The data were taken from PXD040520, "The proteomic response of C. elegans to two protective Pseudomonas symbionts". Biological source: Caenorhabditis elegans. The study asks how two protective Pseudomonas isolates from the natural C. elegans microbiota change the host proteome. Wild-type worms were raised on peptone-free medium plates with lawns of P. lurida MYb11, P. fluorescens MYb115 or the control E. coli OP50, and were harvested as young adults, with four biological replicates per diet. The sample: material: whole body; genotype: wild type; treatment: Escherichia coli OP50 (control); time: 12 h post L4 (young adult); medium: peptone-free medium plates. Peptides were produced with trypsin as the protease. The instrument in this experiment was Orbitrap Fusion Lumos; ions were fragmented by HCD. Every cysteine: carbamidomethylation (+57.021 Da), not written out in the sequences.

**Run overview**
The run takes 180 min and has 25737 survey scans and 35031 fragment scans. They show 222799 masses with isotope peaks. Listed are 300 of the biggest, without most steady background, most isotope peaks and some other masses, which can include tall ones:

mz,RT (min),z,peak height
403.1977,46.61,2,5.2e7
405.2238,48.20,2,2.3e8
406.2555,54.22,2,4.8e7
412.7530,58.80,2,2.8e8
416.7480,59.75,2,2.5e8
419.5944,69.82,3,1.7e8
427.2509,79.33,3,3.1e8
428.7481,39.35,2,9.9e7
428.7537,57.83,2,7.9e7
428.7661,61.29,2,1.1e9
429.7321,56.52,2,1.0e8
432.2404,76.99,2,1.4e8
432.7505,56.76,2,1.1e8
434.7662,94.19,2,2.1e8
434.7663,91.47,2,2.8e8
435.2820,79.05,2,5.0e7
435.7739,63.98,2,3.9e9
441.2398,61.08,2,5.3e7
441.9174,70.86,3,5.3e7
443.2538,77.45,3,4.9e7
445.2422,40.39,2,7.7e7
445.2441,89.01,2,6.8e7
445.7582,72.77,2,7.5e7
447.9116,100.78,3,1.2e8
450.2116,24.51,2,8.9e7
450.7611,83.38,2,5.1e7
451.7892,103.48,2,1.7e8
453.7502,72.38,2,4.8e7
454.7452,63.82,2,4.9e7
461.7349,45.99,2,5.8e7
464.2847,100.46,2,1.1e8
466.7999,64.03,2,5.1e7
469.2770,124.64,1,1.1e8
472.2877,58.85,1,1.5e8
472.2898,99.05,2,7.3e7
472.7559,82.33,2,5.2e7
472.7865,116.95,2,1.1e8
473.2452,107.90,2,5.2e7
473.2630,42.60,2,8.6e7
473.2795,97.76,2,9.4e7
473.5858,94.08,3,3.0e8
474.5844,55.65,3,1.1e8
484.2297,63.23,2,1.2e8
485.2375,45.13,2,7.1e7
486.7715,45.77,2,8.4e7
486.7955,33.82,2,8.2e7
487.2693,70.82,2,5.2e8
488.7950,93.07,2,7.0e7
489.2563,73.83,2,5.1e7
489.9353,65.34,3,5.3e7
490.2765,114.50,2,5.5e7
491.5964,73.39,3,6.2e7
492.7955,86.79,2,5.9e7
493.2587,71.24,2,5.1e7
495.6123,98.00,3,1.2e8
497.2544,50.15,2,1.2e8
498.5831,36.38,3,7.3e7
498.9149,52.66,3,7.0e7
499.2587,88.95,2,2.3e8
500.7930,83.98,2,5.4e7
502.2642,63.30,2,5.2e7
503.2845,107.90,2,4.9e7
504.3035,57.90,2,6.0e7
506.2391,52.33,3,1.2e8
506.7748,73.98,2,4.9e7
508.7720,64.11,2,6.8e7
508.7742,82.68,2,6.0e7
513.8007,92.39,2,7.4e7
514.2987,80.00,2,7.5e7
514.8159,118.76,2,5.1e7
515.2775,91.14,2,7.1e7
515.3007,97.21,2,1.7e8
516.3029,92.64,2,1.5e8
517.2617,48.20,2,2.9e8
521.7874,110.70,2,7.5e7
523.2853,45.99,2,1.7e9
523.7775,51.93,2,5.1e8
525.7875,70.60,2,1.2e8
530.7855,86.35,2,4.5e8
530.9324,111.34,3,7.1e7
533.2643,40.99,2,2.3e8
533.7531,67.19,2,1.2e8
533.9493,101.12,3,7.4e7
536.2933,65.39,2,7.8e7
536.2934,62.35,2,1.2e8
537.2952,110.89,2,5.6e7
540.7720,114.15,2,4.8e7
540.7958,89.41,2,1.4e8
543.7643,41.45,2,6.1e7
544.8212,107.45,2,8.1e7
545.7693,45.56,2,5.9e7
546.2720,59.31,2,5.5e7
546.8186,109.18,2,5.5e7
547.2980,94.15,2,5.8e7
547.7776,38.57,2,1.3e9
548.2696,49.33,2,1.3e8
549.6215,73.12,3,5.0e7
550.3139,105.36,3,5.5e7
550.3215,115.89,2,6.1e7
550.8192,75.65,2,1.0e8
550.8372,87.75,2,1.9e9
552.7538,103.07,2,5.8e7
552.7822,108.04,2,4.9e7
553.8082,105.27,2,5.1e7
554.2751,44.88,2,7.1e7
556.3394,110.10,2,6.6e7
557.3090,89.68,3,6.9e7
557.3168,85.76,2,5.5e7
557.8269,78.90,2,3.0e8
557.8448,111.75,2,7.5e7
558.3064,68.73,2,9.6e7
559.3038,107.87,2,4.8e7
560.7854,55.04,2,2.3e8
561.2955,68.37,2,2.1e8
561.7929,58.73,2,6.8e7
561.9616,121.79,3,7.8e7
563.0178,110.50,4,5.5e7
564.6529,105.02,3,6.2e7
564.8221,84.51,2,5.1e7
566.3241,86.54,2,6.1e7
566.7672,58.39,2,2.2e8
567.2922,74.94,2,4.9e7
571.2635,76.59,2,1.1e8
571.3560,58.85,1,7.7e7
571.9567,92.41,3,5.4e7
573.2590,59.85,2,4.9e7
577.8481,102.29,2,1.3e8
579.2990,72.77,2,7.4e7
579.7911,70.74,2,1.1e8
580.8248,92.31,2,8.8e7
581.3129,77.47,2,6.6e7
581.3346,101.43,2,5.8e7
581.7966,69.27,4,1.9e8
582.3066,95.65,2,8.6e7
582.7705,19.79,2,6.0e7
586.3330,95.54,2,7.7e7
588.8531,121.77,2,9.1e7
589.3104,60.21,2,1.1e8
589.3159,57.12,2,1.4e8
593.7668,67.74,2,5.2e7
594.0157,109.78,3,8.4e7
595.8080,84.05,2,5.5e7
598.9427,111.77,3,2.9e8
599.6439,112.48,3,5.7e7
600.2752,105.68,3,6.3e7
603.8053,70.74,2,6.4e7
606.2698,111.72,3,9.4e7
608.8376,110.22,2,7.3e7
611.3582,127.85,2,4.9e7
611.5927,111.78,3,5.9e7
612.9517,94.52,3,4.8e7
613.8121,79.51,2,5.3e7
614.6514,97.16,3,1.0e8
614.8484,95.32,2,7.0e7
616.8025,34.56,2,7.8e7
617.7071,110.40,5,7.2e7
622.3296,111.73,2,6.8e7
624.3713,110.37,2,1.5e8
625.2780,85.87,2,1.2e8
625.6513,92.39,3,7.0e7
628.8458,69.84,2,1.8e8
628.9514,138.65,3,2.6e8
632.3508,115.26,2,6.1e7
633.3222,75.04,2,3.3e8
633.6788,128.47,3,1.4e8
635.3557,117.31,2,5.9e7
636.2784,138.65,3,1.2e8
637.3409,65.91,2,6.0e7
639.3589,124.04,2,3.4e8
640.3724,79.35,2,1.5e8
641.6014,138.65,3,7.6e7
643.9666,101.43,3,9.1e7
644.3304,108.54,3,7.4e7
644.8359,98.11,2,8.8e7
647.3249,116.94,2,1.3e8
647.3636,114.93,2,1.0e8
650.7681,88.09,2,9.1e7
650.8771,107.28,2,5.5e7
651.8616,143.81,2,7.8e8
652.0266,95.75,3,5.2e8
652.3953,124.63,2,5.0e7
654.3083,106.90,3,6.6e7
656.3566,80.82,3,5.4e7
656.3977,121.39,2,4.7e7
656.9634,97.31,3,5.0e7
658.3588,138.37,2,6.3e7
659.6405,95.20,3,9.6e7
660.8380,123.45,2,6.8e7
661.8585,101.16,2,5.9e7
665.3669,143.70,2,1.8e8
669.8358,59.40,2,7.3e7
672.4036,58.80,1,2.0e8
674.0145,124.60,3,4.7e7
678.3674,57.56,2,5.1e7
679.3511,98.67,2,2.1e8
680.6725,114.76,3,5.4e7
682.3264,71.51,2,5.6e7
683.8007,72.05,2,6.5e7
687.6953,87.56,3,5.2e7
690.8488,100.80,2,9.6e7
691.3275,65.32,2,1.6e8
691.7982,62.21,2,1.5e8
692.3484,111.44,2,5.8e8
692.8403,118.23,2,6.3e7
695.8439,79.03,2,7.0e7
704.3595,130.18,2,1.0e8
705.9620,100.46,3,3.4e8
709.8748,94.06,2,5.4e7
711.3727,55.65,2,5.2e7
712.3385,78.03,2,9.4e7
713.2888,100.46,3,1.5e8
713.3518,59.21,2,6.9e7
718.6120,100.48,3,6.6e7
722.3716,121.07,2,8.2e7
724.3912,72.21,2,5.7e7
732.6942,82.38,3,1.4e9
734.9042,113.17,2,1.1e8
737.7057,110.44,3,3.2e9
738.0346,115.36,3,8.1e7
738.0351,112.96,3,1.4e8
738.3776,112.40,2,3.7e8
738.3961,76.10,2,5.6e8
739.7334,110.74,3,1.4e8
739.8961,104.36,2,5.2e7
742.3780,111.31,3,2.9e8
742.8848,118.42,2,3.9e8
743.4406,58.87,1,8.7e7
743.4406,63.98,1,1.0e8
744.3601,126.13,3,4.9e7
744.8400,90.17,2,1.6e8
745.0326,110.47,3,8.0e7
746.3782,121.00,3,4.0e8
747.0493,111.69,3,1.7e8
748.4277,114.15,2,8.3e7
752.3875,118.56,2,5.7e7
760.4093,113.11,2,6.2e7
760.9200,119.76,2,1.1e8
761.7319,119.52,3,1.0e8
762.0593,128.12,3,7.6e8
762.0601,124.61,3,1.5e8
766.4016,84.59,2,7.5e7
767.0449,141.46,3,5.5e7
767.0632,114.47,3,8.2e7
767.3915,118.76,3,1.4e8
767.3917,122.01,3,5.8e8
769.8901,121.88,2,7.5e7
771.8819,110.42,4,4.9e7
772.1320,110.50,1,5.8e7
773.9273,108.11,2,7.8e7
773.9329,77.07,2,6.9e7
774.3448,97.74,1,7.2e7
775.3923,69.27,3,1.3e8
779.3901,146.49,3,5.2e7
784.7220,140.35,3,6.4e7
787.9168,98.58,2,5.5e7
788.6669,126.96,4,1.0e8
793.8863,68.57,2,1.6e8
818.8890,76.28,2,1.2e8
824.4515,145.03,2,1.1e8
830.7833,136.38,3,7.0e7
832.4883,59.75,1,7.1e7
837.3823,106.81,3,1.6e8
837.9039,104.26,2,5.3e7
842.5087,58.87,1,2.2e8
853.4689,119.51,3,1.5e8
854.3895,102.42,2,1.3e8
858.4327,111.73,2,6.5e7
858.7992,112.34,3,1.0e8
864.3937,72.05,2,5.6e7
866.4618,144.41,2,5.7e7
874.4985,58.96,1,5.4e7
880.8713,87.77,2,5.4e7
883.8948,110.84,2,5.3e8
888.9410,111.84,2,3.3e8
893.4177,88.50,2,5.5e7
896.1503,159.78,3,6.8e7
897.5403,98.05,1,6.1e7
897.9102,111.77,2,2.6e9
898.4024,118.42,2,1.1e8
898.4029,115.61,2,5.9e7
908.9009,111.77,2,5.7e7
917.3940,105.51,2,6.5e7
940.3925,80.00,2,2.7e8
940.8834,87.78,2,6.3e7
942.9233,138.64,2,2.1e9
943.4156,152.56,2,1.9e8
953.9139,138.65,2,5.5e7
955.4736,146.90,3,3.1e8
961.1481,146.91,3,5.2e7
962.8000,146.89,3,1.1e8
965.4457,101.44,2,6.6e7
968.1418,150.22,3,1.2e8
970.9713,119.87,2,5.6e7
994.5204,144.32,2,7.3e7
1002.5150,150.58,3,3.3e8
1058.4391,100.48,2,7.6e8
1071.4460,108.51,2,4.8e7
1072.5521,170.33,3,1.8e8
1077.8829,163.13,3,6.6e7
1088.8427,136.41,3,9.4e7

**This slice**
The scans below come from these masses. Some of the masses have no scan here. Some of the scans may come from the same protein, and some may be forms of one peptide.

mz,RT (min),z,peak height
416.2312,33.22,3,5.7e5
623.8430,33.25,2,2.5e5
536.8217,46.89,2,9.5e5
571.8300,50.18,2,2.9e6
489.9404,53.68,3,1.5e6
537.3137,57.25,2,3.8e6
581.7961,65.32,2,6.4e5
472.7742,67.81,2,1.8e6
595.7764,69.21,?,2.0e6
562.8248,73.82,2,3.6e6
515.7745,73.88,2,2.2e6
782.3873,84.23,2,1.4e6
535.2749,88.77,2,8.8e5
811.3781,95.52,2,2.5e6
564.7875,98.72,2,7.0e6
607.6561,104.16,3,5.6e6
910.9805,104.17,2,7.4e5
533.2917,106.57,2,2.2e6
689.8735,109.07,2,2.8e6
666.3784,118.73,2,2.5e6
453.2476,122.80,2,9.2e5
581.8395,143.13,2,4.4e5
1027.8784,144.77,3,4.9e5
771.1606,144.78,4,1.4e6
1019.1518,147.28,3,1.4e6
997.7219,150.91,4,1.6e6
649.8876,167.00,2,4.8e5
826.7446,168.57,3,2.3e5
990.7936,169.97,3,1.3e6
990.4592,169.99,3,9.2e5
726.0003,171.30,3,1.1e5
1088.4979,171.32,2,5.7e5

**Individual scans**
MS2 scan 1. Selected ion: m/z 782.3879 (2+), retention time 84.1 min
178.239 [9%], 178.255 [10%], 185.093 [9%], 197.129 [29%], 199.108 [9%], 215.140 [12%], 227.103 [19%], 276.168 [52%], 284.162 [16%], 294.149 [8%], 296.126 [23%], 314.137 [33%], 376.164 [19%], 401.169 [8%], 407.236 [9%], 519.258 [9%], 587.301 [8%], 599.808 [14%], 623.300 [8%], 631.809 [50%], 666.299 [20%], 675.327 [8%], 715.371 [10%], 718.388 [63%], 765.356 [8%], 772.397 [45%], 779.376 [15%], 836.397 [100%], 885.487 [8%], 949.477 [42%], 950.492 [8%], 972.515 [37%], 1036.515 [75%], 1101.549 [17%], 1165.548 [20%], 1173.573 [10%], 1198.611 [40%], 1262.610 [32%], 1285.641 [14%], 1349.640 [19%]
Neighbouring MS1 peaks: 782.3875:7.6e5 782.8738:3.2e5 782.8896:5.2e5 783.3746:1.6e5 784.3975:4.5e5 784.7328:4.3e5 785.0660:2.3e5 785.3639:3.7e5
First choice: LTSPESLGLM[+15.9949]QDTR
Match confidence: almost certain, 99%
Protein: Eukaryotic translation initiation factor 3 subunit A (egl-45, P34339)
Fragment ions:
y2: 276.168
y4: 519.258
y5: 666.299
y6: 779.376
y7: 836.397
y8: 949.477
y9: 1036.515
y10: 1165.548
y11: 1262.610
y11++: 631.809
y12: 1349.640
y12++: 675.327
b2: 215.140
y7-CH4SO: 772.397
y8-CH4SO: 885.487
y9-CH4SO: 972.515
y11-CH4SO: 1198.611
y11-CH4SO++: 599.808
y11-NH3++: 623.300
y12-CH4SO: 1285.641
b2-H2O: 197.129
b3-H2O: 284.162
int. SP: 185.093
int. PE-CO: 199.108
int. PE: 227.103
int. SPE-H2O: 296.126
int. SPE: 314.137
int. SPES: 401.169

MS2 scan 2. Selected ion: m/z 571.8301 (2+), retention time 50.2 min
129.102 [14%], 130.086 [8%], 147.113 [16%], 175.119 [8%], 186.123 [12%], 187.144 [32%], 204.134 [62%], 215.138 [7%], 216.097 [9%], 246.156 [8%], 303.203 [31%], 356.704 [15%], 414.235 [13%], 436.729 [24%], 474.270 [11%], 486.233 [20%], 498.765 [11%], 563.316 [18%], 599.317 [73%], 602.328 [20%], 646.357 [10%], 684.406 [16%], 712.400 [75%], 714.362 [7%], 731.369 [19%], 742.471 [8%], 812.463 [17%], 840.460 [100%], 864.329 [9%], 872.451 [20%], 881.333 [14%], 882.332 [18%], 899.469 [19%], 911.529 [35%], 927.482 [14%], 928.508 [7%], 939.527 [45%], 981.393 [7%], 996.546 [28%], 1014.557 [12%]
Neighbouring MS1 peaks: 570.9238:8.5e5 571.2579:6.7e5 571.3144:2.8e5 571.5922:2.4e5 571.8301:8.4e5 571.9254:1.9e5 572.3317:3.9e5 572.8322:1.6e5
First choice: RAEELIQVGK
Match confidence: almost certain, 99%
Protein: Eukaryotic translation initiation factor 3 subunit A (egl-45, P34339)
Fragment ions:
y1: 147.113
y2: 204.134
y3: 303.203
b4: 486.233
b5: 599.317
b6: 712.400
b6++: 356.704
b7: 840.460
b8: 939.527
b9: 996.546
y1-H2O: 129.102
y1-NH3: 130.086
y2-H2O: 186.123
y4-NH3: 414.235
a6: 684.406
a7: 812.463
a8: 911.529
precursor-NH3++: 563.316

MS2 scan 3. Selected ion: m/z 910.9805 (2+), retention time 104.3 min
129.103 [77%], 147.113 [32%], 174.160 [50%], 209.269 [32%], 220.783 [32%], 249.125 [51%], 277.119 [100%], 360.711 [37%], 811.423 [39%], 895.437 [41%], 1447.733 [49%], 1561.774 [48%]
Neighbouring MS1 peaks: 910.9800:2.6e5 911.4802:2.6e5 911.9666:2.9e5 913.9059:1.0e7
First choice: FELYEGRPVNIENIK
Match confidence: highly likely, 90%
Protein: Eukaryotic translation initiation factor 3 subunit B (eif-3.B, Q9XWI6)
Fragment ions:
y1: 147.113
b2: 277.119
b7: 895.437
b12: 1447.733
b13: 1561.774
y1-H2O: 129.103
a2: 249.125

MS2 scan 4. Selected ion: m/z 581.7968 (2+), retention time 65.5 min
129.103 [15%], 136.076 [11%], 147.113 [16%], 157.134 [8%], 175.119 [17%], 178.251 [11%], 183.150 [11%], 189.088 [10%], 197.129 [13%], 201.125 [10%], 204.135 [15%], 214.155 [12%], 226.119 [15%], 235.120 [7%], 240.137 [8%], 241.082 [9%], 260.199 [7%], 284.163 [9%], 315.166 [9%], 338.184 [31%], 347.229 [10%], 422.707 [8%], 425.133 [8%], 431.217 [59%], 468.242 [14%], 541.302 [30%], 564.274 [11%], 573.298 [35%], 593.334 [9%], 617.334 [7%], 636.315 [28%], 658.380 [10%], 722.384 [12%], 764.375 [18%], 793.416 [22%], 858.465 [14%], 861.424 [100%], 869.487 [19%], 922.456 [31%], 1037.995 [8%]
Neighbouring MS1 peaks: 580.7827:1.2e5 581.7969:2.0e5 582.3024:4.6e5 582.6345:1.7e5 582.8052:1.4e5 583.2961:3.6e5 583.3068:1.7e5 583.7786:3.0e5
First choice: STLPQFEGQR
Match confidence: highly likely, 90%
Protein: Endocytosis protein RME-8 (rme-8, G5ED36)
Fragment ions:
y1: 175.119
y5: 636.315
y6: 764.375
y7: 861.424
y7++: 431.217
b2: 189.088
y7-NH3++: 422.707
b3-H2O: 284.163
Probable second peptide in the scan: QLEAEM[+15.9949]VSLK/2 at m/z 582.30, with y1 147.113, y2 260.199, y3 347.229, y5 593.334, y6 722.384, y7 793.416, y8 922.456

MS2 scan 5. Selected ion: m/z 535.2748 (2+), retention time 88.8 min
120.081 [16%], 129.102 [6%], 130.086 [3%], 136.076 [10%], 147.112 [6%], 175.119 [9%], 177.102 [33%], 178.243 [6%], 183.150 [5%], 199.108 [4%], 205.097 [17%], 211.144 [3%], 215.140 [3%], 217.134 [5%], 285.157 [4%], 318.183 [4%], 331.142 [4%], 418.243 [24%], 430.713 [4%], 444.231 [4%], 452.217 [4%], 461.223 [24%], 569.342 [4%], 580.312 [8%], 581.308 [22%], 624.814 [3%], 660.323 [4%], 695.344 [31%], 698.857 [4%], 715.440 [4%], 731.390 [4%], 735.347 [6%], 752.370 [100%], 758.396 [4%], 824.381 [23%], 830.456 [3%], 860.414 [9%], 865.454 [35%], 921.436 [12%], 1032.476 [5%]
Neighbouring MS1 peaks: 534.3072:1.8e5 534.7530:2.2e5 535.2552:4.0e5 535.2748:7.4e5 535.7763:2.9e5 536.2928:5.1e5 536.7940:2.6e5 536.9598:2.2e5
First choice: GFLGNYGVSR
Match confidence: almost certain, 99%
Protein: Aromatic-L-amino-acid decarboxylase (bas-1, O45137)
Fragment ions:
y1: 175.119
y4: 418.243
y5: 581.308
y6: 695.344
y7: 752.370
y8: 865.454
b2: 205.097
b3: 318.183
y7-NH3: 735.347
a2: 177.102
int. LGN: 285.157
Imm-F: 120.081
Imm-Y: 136.076

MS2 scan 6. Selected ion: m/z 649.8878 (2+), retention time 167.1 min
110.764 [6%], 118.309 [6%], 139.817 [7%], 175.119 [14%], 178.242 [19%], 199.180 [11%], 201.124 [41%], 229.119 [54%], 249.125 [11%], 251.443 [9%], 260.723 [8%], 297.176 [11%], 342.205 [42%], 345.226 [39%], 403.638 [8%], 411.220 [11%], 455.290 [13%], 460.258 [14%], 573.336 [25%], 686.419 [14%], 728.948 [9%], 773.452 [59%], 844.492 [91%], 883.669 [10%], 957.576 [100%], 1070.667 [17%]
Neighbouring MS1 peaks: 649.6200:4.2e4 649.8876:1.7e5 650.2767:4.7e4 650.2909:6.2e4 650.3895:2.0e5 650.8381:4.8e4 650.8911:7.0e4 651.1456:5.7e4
First choice: DLILASLLDGIR
Match confidence: almost certain, 99%
Protein: Endocytosis protein RME-8 (rme-8, G5ED36)
Fragment ions:
y1: 175.119
y3: 345.226
y4: 460.258
y5: 573.336
y6: 686.419
y7: 773.452
y8: 844.492
y9: 957.576
y10: 1070.667
b2: 229.119
b3: 342.205
b4: 455.290
a2: 201.124

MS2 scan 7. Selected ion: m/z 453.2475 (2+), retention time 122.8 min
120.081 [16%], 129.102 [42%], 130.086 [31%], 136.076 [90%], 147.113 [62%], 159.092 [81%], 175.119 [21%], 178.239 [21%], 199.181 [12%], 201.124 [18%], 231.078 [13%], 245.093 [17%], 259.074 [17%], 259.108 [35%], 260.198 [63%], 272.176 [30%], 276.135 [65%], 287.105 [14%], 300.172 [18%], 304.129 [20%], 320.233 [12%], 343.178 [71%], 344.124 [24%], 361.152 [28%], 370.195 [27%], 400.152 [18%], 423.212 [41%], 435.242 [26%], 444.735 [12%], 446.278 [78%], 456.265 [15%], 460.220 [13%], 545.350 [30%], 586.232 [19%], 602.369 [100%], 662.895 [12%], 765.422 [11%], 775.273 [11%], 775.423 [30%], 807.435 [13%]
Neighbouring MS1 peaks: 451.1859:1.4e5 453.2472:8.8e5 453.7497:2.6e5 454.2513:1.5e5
First choice: [+26.0157]-NYGVWLK
Match confidence: highly likely, 85%
Protein: Large ribosomal subunit protein eL20 (rpl-18A, O44480)
Fragment ions:
y1: 147.113
y2: 260.198
y3: 446.278
y4: 545.350
y5: 602.369
y6: 765.422
b2: 304.129
b3: 361.152
b4: 460.220
y1-H2O: 129.102
y1-NH3: 130.086
b2-NH3: 287.105
b3-NH3: 344.124
a2: 276.135
precursor-NH3++: 444.735
int. WL-CO: 272.176
int. WL: 300.172
int. GVW: 343.178
int. GVWL: 456.265
Imm-Y: 136.076
Imm-W: 159.092

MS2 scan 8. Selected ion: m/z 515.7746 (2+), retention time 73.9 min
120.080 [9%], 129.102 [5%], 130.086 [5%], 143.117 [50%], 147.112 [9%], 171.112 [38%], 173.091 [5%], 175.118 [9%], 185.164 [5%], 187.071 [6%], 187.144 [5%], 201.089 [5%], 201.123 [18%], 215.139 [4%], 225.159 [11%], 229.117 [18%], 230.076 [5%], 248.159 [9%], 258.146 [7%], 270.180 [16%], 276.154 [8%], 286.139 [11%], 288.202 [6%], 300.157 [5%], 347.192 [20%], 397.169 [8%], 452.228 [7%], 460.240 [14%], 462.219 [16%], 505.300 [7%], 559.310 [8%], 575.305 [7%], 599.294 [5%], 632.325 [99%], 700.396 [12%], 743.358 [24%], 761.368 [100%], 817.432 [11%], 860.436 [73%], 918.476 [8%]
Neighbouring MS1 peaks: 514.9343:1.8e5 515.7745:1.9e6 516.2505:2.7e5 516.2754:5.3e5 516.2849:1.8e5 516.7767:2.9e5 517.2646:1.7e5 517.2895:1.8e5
First choice: GLVEGLDAEK
Match confidence: almost certain, 99%
Protein: Eukaryotic translation initiation factor 3 subunit A (egl-45, P34339)
Fragment ions:
y1: 147.112
y2: 276.154
y3: 347.192
y4: 462.219
y5: 575.305
y6: 632.325
y7: 761.368
y8: 860.436
b2: 171.112
b3: 270.180
y1-H2O: 129.102
y1-NH3: 130.086
y2-H2O: 258.146
y7-H2O: 743.358
a2: 143.117
int. AE-CO: 173.091
int. EG: 187.071
int. AE: 201.089
int. VE-CO: 201.123
int. VE: 229.117
int. VEG: 286.139
int. EGL: 300.157

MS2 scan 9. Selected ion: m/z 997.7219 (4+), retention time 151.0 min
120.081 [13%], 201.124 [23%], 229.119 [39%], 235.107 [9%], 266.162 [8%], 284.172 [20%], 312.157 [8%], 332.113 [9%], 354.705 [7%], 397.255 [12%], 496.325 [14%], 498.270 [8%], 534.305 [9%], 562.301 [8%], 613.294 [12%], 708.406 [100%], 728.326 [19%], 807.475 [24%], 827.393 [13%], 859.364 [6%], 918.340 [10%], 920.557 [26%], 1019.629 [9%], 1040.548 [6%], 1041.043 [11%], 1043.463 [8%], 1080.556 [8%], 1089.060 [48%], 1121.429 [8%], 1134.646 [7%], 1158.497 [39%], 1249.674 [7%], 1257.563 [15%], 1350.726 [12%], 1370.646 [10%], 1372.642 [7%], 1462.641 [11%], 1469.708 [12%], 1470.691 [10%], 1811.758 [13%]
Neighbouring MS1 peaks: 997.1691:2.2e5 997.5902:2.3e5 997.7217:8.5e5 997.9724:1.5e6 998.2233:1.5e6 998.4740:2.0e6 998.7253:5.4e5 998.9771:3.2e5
First choice: VEIDFNKENEEDFSDPPGFVDDVTDDVLVPDVLHK
Match confidence: highly likely, 90%
Protein: Eukaryotic translation initiation factor 3 subunit B (eif-3.B, Q9XWI6)
Fragment ions:
y2: 284.172
y3: 397.255
y4: 496.325
y6: 708.406
y6++: 354.705
y7: 807.475
y8: 920.557
y9: 1019.629
y10: 1134.646
y11: 1249.674
y12: 1350.726
y20++: 1089.060
b2: 229.119
b12: 1462.641
b15: 1811.758
y2-H2O: 266.162
y20-NH3++: 1080.556
a2: 201.124
int. FS: 235.107
int. VPD: 312.157
int. PPGFV: 498.270
int. PDVLH: 562.301
int. PPGFVD: 613.294
Imm-F: 120.081

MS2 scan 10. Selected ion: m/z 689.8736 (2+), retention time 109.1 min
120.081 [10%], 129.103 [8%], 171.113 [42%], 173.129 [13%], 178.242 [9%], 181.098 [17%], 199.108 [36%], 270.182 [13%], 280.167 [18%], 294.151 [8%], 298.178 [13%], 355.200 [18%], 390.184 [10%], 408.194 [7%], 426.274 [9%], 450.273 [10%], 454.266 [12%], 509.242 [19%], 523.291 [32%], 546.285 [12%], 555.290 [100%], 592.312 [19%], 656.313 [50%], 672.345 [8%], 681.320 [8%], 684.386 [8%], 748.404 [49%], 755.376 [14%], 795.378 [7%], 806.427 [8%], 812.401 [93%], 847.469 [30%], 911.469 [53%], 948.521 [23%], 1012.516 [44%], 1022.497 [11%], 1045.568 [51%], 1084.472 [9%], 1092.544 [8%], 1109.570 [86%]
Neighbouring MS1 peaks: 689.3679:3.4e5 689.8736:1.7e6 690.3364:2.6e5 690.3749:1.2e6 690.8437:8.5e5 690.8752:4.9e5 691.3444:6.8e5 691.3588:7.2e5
First choice: LGVPTVGVFTNM[+15.9949]K
Match confidence: almost certain, 99%
Protein: Eukaryotic translation initiation factor 3 subunit B (eif-3.B, Q9XWI6)
Fragment ions:
y2: 294.151
y3: 408.194
y4: 509.242
y5: 656.313
y6: 755.376
y7: 812.401
y8: 911.469
y9: 1012.516
y10: 1109.570
y10++: 555.290
b2: 171.113
b3: 270.182
y1-H2O: 129.103
y3-H2O: 390.184
y5-CH4SO: 592.312
y7-CH4SO: 748.404
y7-NH3: 795.378
y8-CH4SO: 847.469
y9-CH4SO: 948.521
y10-CH4SO: 1045.568
y10-NH3: 1092.544
y10-CH4SO++: 523.291
y10-H2O++: 546.285
b5-H2O: 450.273
int. PT-H2O: 181.098
int. PT: 199.108
int. VPT-H2O: 280.167
int. VPT: 298.178
int. GVPT: 355.200
int. PTVGV: 454.266
Imm-F: 120.081

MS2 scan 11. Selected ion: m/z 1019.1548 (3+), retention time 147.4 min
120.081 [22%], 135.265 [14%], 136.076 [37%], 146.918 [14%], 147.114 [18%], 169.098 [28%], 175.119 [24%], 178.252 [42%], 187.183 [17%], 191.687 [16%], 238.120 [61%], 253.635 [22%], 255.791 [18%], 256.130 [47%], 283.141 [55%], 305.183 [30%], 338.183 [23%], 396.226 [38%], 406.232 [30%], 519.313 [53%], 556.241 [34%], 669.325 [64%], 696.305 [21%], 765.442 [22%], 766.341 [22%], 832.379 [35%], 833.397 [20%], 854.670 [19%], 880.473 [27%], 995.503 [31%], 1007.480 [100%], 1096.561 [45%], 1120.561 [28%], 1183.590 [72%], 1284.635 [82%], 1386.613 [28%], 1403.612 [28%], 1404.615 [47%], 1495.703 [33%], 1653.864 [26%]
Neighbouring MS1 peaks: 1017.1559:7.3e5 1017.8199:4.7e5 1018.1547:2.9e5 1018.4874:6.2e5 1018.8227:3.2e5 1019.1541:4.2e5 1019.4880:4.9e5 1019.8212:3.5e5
First choice: TGDPGQIYSFSSYPASITSTDDFVLTSAK
Match confidence: almost certain, 99%
Protein: Putative phospholipase B-like 1 (Y37D8A.2, Q9XWV2)
Fragment ions:
y1: 147.114
y3: 305.183
y4: 406.232
y5: 519.313
y7: 765.442
y8: 880.473
y9: 995.503
y10: 1096.561
y11: 1183.590
y12: 1284.635
b6: 556.241
b7: 669.325
b8: 832.379
b13: 1403.612
int. PA: 169.098
int. PAS-H2O: 238.120
int. PAS: 256.130
int. PGQ: 283.141
int. PGQI: 396.226
Imm-F: 120.081
Imm-Y: 136.076
b13 isotope: 1404.615

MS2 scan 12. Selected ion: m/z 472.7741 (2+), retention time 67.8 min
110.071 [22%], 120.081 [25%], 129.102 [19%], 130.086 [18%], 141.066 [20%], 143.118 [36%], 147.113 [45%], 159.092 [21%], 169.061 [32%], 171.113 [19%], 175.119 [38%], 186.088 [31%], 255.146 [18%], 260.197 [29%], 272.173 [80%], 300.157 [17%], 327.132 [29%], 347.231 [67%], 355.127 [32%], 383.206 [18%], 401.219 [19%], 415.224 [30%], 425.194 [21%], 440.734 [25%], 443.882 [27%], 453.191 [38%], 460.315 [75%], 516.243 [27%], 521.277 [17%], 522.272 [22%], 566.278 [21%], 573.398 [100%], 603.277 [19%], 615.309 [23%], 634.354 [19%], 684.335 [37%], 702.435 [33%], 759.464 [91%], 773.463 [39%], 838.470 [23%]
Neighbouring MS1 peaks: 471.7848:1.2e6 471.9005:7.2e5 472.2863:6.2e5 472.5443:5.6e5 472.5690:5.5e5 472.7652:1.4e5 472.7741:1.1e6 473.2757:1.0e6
First choice: ANGEILSIK
Match confidence: almost certain, 99%
Protein: Large ribosomal subunit protein eL20 (rpl-18A, O44480)
Fragment ions:
y1: 147.113
y2: 260.197
y3: 347.231
y4: 460.315
y5: 573.398
y6: 702.435
y7: 759.464
b2: 186.088
y1-H2O: 129.102
y1-NH3: 130.086
b2-NH3: 169.061
b4-NH3: 355.127
int. GEI: 300.157

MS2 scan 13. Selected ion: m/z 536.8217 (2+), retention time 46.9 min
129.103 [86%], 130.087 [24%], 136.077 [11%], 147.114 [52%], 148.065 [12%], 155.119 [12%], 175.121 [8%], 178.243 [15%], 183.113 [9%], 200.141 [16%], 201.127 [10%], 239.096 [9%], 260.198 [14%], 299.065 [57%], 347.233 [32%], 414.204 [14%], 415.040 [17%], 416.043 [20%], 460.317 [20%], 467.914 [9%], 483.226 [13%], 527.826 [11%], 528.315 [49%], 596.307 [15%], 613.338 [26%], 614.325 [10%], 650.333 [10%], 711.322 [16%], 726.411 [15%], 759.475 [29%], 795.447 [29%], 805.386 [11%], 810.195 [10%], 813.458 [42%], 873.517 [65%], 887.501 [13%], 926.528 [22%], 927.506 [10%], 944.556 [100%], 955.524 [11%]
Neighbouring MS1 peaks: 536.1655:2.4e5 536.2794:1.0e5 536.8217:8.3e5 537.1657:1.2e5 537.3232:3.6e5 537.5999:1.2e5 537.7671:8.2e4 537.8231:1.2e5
Against scan 12, the neutral mass is about 128.10 Da heavier. The peaks in common include scan 12's y1, y2, y3, y4 and y7.
First choice: KANGEILSIK
Match confidence: almost certain, 99%
Protein: Large ribosomal subunit protein eL20 (rpl-18A, O44480)
Fragment ions:
y1: 147.114
y2: 260.198
y3: 347.233
y4: 460.317
y7: 759.475
y8: 873.517
y9: 944.556
b2: 200.141
b6: 613.338
b7: 726.411
b8: 813.458
b9: 926.528
y1-H2O: 129.103
y1-NH3: 130.087
y9-NH3: 927.506
b2-NH3: 183.113
b5-NH3: 483.226
b6-NH3: 596.307
b8-H2O: 795.447
precursor-H2O++: 527.826
precursor-NH3++: 528.315
int. LS: 201.127
int. NGEI: 414.204

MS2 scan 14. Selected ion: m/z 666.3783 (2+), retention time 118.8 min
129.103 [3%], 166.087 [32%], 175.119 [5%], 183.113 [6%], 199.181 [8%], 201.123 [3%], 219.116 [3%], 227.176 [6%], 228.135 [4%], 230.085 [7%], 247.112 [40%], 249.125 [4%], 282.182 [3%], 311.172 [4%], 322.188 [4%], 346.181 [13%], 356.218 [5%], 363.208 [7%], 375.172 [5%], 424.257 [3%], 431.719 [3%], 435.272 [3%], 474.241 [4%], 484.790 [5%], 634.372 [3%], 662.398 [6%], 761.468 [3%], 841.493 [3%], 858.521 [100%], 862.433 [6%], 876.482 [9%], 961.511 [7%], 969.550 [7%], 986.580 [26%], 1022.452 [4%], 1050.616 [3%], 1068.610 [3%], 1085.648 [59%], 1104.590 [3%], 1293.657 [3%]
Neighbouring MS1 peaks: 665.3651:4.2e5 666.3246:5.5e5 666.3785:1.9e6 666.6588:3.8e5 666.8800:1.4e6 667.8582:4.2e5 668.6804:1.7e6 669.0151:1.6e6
First choice: VM[+15.9949]VQPVNLIFR
Match confidence: almost certain, 99%
Protein: Probable small nuclear ribonucleoprotein E (snr-6, Q9XTU6)
Fragment ions:
y1: 175.119
y2: 322.188
y3: 435.272
y5: 662.398
y6: 761.468
y7: 858.521
y8: 986.580
y9: 1085.648
b2: 247.112
b3: 346.181
b4: 474.241
y7-NH3: 841.493
y8-NH3: 969.550
b2-CH4SO: 183.113
b3-CH4SO: 282.182
a2: 219.116
int. LI-CO: 199.181
int. LI: 227.176
int. VQ: 228.135
int. PVN: 311.172
int. M[+15.9949]VQ: 375.172
int. VQPV: 424.257

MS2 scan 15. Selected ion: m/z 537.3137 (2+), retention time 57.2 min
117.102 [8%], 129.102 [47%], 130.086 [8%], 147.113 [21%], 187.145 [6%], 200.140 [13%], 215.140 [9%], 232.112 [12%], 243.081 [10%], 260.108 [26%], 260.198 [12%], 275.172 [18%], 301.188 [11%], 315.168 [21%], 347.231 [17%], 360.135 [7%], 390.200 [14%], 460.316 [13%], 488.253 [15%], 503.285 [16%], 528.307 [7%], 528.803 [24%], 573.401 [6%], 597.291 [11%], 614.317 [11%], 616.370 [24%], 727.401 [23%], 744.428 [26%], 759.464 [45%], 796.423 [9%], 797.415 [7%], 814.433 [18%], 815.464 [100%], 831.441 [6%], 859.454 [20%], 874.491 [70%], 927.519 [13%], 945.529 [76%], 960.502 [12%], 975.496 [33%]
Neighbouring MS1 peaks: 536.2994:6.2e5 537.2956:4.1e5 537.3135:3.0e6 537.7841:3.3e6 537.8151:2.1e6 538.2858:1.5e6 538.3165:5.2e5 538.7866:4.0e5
Compared with scan 13, the neutral mass is about 0.98 Da heavier. Recurring here: that scan's b2, y1, y2, y3, y4 and y7. Moved by the same mass: scan 13's b6 to 614.317, b7 to 727.401, b8 to 814.433, b9 to 927.519, y8 to 874.491.
First choice: KAN[+0.9840]GEILSIK
Match confidence: almost certain, 99%
Protein: Large ribosomal subunit protein eL20 (rpl-18A, O44480)
Fragment ions:
y1: 147.113
y2: 260.198
y3: 347.231
y4: 460.316
y5: 573.401
y7: 759.464
y8: 874.491
y9: 945.529
b2: 200.140
b3: 315.168
b6: 614.317
b7: 727.401
b8: 814.433
b9: 927.519
y1-H2O: 129.102
y1-NH3: 130.086
b6-NH3: 597.291
b8-H2O: 796.423
b8-NH3: 797.415
precursor-H2O++: 528.307
precursor-NH3++: 528.803

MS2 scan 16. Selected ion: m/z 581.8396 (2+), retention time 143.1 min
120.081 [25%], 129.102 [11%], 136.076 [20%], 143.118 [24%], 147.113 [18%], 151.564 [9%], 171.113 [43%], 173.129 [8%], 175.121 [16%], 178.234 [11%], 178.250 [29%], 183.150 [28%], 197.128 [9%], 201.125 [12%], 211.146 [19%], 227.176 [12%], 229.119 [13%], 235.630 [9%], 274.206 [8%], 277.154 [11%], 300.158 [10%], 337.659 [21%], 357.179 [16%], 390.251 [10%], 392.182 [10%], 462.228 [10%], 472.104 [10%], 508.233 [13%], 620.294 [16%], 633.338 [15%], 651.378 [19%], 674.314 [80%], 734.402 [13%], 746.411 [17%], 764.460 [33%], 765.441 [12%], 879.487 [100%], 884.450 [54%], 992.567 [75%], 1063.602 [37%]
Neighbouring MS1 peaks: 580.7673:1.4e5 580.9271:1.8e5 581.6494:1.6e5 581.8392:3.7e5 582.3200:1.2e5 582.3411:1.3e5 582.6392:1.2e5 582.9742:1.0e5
First choice: VAIDLLDYIK
Match confidence: almost certain, 99%
Protein: Endocytosis protein RME-8 (rme-8, G5ED36)
Fragment ions:
y1: 147.113
y5: 651.378
y6: 764.460
y7: 879.487
y8: 992.567
y9: 1063.602
b2: 171.113
y1-H2O: 129.102
a2: 143.118
int. ID-CO: 201.125
int. LL: 227.176
int. ID: 229.119
int. YI: 277.154
int. AID: 300.158
int. LDY: 392.182
Imm-Y: 136.076

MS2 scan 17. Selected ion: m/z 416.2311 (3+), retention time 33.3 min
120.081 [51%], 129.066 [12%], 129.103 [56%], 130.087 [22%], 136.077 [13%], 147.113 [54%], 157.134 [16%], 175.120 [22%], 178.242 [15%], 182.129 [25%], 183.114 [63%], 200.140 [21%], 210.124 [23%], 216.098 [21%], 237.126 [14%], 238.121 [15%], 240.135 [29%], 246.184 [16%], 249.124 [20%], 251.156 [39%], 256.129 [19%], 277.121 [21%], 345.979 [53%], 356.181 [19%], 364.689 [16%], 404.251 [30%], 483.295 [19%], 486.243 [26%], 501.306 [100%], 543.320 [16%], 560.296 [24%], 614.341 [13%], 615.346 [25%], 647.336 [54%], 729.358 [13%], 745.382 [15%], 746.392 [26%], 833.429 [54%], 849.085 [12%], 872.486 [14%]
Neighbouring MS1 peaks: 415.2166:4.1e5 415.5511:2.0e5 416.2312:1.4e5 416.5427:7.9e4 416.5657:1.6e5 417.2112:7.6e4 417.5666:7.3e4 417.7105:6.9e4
First choice: QVFEKNPGTVK
Match confidence: almost certain, 99%
Protein: Large ribosomal subunit protein eL20 (rpl-18A, O44480)
Fragment ions:
y1: 147.113
y2: 246.184
y4: 404.251
y5: 501.306
y5++: 251.156
y6: 615.346
y8: 872.486
b6: 746.392
y1-H2O: 129.103
y1-NH3: 130.087
y5-H2O: 483.295
b2-H2O: 210.124
b4-H2O: 486.243
b6-NH3: 729.358
b6-H2O++: 364.689
a2: 200.140
int. PGT-H2O: 238.121
int. FE-CO: 249.124
int. PGT: 256.129
int. FE: 277.121
Imm-F: 120.081

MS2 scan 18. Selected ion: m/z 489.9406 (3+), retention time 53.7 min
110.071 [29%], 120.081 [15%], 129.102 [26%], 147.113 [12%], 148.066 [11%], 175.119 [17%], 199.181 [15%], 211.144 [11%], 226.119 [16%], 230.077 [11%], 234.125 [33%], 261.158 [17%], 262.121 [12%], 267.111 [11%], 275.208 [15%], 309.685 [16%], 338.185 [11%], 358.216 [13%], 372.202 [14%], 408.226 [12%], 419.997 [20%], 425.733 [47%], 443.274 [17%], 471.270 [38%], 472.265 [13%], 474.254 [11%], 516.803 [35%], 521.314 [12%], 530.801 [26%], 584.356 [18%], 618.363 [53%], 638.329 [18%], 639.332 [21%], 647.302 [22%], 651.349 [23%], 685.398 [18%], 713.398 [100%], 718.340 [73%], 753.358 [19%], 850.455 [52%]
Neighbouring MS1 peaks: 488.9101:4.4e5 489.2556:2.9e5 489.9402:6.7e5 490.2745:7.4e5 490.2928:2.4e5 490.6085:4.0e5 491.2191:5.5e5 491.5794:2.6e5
First choice: RTNVIEHPLFNK
Match confidence: almost certain, 99%
Protein: Eukaryotic translation initiation factor 3 subunit B (eif-3.B, Q9XWI6)
Fragment ions:
y1: 147.113
y2: 261.158
y3: 408.226
y4: 521.314
y5: 618.363
y5++: 309.685
b3: 372.202
b4: 471.270
b5: 584.356
b6: 713.398
b7: 850.455
b7++: 425.733
b8++: 474.254
b9++: 530.801
y1-H2O: 129.102
a4: 443.274
a6: 685.398
int. PL: 211.144
int. FN-CO: 234.125
int. FN: 262.121
int. EH: 267.111
int. PLF: 358.216
Imm-H: 110.071
Imm-F: 120.081

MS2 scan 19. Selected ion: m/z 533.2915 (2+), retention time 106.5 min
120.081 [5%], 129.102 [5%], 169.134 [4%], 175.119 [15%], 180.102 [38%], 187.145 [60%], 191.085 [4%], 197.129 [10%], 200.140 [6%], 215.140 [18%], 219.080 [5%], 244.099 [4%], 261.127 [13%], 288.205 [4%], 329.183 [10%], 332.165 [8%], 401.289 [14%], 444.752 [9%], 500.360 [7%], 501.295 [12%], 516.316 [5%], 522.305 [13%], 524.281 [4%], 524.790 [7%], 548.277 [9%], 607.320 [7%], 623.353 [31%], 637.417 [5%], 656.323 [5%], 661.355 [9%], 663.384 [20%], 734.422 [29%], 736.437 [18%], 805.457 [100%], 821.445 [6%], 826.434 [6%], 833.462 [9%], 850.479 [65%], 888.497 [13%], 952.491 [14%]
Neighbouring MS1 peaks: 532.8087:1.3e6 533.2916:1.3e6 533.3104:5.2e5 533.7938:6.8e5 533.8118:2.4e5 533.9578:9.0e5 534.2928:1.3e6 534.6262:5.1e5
First choice: IM[+15.9949]AAFDIIR
Match confidence: almost certain, 99%
Protein: Eukaryotic translation initiation factor 3 subunit B (eif-3.B, Q9XWI6)
Fragment ions:
y1: 175.119
y2: 288.205
y3: 401.289
y4: 516.316
y5: 663.384
y6: 734.422
y7: 805.457
y8: 952.491
b2: 261.127
b3: 332.165
y8-CH4SO: 888.497
b2-CH4SO: 197.129
precursor-CH4SO++: 501.295
precursor-H2O++: 524.281
Imm-F: 120.081

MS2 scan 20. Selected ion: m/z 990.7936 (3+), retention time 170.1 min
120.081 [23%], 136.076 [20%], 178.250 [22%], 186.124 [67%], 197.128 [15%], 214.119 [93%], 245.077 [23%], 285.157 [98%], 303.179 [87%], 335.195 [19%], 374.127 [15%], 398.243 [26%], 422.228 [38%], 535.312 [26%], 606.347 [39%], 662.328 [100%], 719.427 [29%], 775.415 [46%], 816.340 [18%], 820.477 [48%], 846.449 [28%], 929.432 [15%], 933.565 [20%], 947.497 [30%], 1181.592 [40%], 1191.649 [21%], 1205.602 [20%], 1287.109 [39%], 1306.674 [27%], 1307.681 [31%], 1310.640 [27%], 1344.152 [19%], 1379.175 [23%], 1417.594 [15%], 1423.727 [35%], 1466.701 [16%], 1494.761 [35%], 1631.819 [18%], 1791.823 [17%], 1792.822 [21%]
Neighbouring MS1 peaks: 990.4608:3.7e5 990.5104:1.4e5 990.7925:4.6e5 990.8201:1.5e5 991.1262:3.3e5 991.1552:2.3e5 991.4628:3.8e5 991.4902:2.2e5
First choice: N[+0.9840]GVDTEAQLDEDEFVDEEITIALSTSK selected as M+1
Match confidence: highly likely, 85%
Lower-ranked matches: NGVDTEAQ[+0.9840]LDEDEFVDEEITIALSTSK selected as M+1 (less likely, 5%)
Protein: Eukaryotic translation initiation factor 3 subunit B (eif-3.B, Q9XWI6)
Fragment ions for the first candidate:
y3: 335.195
y4: 422.228
y5: 535.312
y6: 606.347
y7: 719.427
y8: 820.477
y9: 933.565
y11: 1191.649
y12: 1306.674
b8: 816.340
b9: 929.432
Imm-F: 120.081
y12 isotope: 1307.681

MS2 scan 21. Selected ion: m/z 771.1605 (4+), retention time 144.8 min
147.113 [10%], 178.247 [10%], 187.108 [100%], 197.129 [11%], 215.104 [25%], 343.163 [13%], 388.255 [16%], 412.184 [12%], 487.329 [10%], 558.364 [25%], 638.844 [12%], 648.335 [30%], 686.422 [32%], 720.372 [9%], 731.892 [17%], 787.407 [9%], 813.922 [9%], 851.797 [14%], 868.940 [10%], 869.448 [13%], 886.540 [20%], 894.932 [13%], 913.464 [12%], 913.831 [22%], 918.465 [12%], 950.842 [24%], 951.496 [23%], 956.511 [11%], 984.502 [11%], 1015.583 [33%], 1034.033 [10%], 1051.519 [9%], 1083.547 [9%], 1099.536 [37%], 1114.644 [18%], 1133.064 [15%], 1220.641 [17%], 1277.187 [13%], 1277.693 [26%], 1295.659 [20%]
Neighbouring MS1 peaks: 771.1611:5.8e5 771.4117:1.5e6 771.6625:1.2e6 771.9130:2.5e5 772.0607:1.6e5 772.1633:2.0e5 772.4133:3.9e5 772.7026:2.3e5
First choice: DVQSVLDTVTRPDHLQYVESLQAVAAVK
Match confidence: highly likely, 90%
Protein: Eukaryotic translation initiation factor 3 subunit A (egl-45, P34339)
Fragment ions:
y1: 147.113
y4: 388.255
y5: 487.329
y6: 558.364
y7: 686.422
y9: 886.540
y10: 1015.583
y11: 1114.644
y22++: 1220.641
y23++: 1277.187
y23+++: 851.797
y25+++: 913.831
y26+++: 956.511
b2: 215.104
b3: 343.163
b17++: 984.502
b18++: 1034.033
b4-H2O: 412.184
b20-H2O++: 1133.064
a2: 187.108
y23++ isotope: 1277.693

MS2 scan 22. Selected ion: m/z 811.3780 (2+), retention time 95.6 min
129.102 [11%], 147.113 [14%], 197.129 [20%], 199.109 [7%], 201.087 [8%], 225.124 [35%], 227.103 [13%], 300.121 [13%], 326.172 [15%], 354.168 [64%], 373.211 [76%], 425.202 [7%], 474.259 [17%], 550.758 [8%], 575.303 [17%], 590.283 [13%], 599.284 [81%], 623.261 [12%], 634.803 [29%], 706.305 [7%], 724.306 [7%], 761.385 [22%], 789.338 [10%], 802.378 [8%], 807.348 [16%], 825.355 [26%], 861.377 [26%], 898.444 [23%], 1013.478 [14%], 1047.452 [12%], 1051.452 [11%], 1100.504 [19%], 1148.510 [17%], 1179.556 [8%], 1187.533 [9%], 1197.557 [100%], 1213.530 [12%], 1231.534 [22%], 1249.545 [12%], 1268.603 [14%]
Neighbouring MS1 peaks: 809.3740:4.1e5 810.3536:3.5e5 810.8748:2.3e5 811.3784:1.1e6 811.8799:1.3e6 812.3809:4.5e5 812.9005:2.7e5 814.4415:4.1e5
First choice: [-17.0265]-QLEAPSDHWTTPEK
Match confidence: almost certain, 99%
Protein: Eukaryotic translation initiation factor 3 subunit B (eif-3.B, Q9XWI6)
Fragment ions:
y1: 147.113
y3: 373.211
y4: 474.259
y5: 575.303
y6: 761.385
y7: 898.444
y8: 1013.478
y9: 1100.504
y9++: 550.758
y10: 1197.557
y10++: 599.284
y11: 1268.603
y11++: 634.803
b2: 225.124
b3: 354.168
b4: 425.202
b8: 861.377
b9: 1047.452
b10: 1148.510
b11: 1249.545
y1-H2O: 129.102
y10-H2O: 1179.556
y10-H2O++: 590.283
b7-H2O: 706.305
b11-H2O: 1231.534
a2: 197.129
a3: 326.172
precursor-H2O++: 802.378
int. TP: 199.109
int. EA: 201.087
int. PE: 227.103
int. PSD: 300.121
int. PSDHW: 623.261
int. PSDHWT: 724.306

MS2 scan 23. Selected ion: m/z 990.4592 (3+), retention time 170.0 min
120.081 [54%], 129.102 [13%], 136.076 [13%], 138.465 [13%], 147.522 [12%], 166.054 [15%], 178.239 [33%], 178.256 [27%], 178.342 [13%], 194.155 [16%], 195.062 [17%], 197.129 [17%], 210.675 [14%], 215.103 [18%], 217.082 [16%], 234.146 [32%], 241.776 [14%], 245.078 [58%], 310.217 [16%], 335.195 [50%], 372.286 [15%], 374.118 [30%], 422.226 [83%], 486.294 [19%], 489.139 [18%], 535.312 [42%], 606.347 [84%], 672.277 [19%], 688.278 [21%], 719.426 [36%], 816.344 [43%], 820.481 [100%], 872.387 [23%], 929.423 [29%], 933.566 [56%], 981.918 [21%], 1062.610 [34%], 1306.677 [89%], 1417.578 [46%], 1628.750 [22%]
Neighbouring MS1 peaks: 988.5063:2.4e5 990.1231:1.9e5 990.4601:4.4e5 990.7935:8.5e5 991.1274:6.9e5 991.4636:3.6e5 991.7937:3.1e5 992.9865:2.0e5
First choice: N[+0.9840]GVDTEAQLDEDEFVDEEITIALSTSK
Match confidence: highly likely, 95%
Protein: Eukaryotic translation initiation factor 3 subunit B (eif-3.B, Q9XWI6)
Fragment ions:
y2: 234.146
y3: 335.195
y4: 422.226
y5: 535.312
y6: 606.347
y7: 719.426
y8: 820.481
y9: 933.566
y10: 1062.610
y12: 1306.677
b7: 688.278
b8: 816.344
b9: 929.423
b13: 1417.578
y1-H2O: 129.102
int. VD: 215.103
int. DT: 217.082
int. DE: 245.078
int. EDE: 374.118
Imm-F: 120.081

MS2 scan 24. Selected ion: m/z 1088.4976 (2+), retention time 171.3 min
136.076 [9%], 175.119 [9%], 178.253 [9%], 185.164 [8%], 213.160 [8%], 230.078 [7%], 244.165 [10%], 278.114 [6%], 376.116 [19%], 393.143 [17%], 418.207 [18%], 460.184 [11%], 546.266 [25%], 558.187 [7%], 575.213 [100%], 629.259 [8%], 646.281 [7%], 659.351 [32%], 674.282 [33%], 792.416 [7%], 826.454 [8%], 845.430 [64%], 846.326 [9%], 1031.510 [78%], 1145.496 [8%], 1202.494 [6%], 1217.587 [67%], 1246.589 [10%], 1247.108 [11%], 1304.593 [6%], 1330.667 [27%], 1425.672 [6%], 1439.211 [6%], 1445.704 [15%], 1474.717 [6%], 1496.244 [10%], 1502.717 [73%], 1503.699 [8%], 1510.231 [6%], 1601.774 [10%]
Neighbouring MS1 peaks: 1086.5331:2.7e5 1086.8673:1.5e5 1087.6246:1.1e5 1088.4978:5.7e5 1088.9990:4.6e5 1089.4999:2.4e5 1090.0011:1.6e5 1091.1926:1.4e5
First choice: [-17.0265]-QAYNDVGDLWWWLQNER
Match confidence: almost certain, 99%
Protein: Eukaryotic translation initiation factor 3 subunit B (eif-3.B, Q9XWI6)
Fragment ions:
y1: 175.119
y3: 418.207
y4: 546.266
y5: 659.351
y6: 845.430
y7: 1031.510
y8: 1217.587
y9: 1330.667
y10: 1445.704
y11: 1502.717
b4: 460.184
b5: 575.213
b6: 674.282
b8: 846.326
b10: 1145.496
b5-NH3: 558.187
a6: 646.281
int. ND: 230.078
int. YN: 278.114
int. YND: 393.143
Imm-Y: 136.076

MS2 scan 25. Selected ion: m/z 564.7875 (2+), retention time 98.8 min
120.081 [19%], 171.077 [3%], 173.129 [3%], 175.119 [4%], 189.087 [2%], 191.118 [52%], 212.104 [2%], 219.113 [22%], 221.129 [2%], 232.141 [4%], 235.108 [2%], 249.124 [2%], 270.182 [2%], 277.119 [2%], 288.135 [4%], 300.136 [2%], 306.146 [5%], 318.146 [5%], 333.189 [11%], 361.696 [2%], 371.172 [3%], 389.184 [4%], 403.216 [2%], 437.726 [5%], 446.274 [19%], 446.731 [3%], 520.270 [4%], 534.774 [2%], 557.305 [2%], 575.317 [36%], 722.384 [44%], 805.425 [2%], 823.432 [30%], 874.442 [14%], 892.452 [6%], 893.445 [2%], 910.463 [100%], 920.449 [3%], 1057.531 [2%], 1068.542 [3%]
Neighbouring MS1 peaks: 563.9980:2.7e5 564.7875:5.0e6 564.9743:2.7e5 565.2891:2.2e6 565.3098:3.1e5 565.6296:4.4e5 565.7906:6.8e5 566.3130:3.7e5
First choice: AFSTFELTGR
Match confidence: almost certain, 99%
Protein: Eukaryotic translation initiation factor 3 subunit B (eif-3.B, Q9XWI6)
Fragment ions:
y1: 175.119
y2: 232.141
y3: 333.189
y4: 446.274
y5: 575.317
y6: 722.384
y6++: 361.696
y7: 823.432
y8: 910.463
y9: 1057.531
b2: 219.113
b3: 306.146
y5-H2O: 557.305
y7-H2O: 805.425
y7-H2O++: 403.216
y8-H2O: 892.452
y8-NH3: 893.445
y8-H2O++: 446.731
y9-H2O++: 520.270
b3-H2O: 288.135
b4-H2O: 389.184
a2: 191.118
int. ST-H2O: 171.077
int. ST: 189.087
int. TF-CO: 221.129
int. FS: 235.108
int. TF: 249.124
int. FE: 277.119
Imm-F: 120.081

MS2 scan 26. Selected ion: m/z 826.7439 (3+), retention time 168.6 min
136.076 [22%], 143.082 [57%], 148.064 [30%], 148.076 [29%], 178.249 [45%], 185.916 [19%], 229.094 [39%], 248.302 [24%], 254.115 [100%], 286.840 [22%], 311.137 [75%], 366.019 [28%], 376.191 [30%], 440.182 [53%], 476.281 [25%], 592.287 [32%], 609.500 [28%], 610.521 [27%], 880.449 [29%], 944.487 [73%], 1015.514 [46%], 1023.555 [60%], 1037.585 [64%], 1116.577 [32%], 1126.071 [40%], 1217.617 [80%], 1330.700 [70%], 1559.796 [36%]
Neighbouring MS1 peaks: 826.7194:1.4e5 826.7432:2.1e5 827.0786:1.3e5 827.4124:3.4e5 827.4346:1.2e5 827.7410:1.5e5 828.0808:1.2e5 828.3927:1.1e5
First choice: [+27.9949]-PQGEVSFFEVLTTAPFSHELSK
Match confidence: about even, 40%
Protein: Long chain fatty acid elongase 6 (elo-6, Q20303), if the peptide is right
Fragment ions:
y4: 476.281
y8: 944.487
y9: 1015.514
y10: 1116.577
y11: 1217.617
y12: 1330.700
b2: 254.115
b3: 311.137
b4: 440.182
int. FEV: 376.191

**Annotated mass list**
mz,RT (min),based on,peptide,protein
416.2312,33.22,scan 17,QVFEKNPGTVK,rpl-18A
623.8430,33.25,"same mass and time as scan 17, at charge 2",QVFEKNPGTVK,rpl-18A
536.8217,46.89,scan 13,KANGEILSIK,rpl-18A
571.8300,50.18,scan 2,RAEELIQVGK,egl-45
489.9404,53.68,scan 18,RTNVIEHPLFNK,eif-3.B
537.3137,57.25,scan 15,KAN[+0.9840]GEILSIK,rpl-18A
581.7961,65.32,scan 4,STLPQFEGQR,rme-8
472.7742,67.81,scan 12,ANGEILSIK,rpl-18A
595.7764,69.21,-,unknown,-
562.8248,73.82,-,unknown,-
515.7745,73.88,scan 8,GLVEGLDAEK,egl-45
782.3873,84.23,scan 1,LTSPESLGLM[+15.9949]QDTR,egl-45
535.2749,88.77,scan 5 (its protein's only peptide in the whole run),GFLGNYGVSR,bas-1 (rests on one peptide)
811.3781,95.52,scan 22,[-17.0265]-QLEAPSDHWTTPEK,eif-3.B
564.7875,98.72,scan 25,AFSTFELTGR,eif-3.B
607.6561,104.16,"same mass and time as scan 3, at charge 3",FELYEGRPVNIENIK,eif-3.B
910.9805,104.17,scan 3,FELYEGRPVNIENIK,eif-3.B
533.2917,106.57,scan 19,IM[+15.9949]AAFDIIR,eif-3.B
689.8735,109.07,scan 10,LGVPTVGVFTNM[+15.9949]K,eif-3.B
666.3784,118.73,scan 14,VM[+15.9949]VQPVNLIFR,snr-6
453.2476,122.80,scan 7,[+26.0157]-NYGVWLK,rpl-18A
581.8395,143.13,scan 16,VAIDLLDYIK,rme-8
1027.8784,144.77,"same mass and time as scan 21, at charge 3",DVQSVLDTVTRPDHLQYVESLQAVAAVK,egl-45
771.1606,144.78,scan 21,DVQSVLDTVTRPDHLQYVESLQAVAAVK,egl-45
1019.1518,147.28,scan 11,TGDPGQIYSFSSYPASITSTDDFVLTSAK,Y37D8A.2
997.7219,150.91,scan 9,VEIDFNKENEEDFSDPPGFVDDVTDDVLVPDVLHK,eif-3.B
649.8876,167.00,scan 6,DLILASLLDGIR,rme-8
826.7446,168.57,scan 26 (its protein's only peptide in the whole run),[+27.9949]-PQGEVSFFEVLTTAPFSHELSK (only a guess),"elo-6, if the peptide is right (rests on one peptide)"
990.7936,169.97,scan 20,N[+0.9840]GVDTEAQLDEDEFVDEEITIALSTSK selected as M+1,eif-3.B
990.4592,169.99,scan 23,N[+0.9840]GVDTEAQLDEDEFVDEEITIALSTSK,eif-3.B
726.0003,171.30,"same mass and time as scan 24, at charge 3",[-17.0265]-QAYNDVGDLWWWLQNER,eif-3.B
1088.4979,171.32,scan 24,[-17.0265]-QAYNDVGDLWWWLQNER,eif-3.B

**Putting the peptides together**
- Scans 1, 2, 8 and 21: 4 peptides of Eukaryotic translation initiation factor 3 subunit A (egl-45, P34339). These scans cover residues 15-24, 225-238, 416-443 and 543-552 of its 1076 residues.
- Scans 3, 9, 10, 18, 19, 20, 22, 23, 24 and 25: 9 peptides of Eukaryotic translation initiation factor 3 subunit B (eif-3.B, Q9XWI6). These scans cover residues 2-36, 133-163, 175-187, 291-300, 346-360, 551-562, 660-668 and 687-713 of its 725 residues.
- Scans 4, 6 and 16: 3 peptides of Endocytosis protein RME-8 (rme-8, G5ED36). These scans cover residues 315-326, 1175-1184 and 1725-1734 of its 2279 residues.
- Scans 7, 12, 13, 15 and 17: 4 peptides of Large ribosomal subunit protein eL20 (rpl-18A, O44480). These scans cover residues 59-86 of its 180 residues.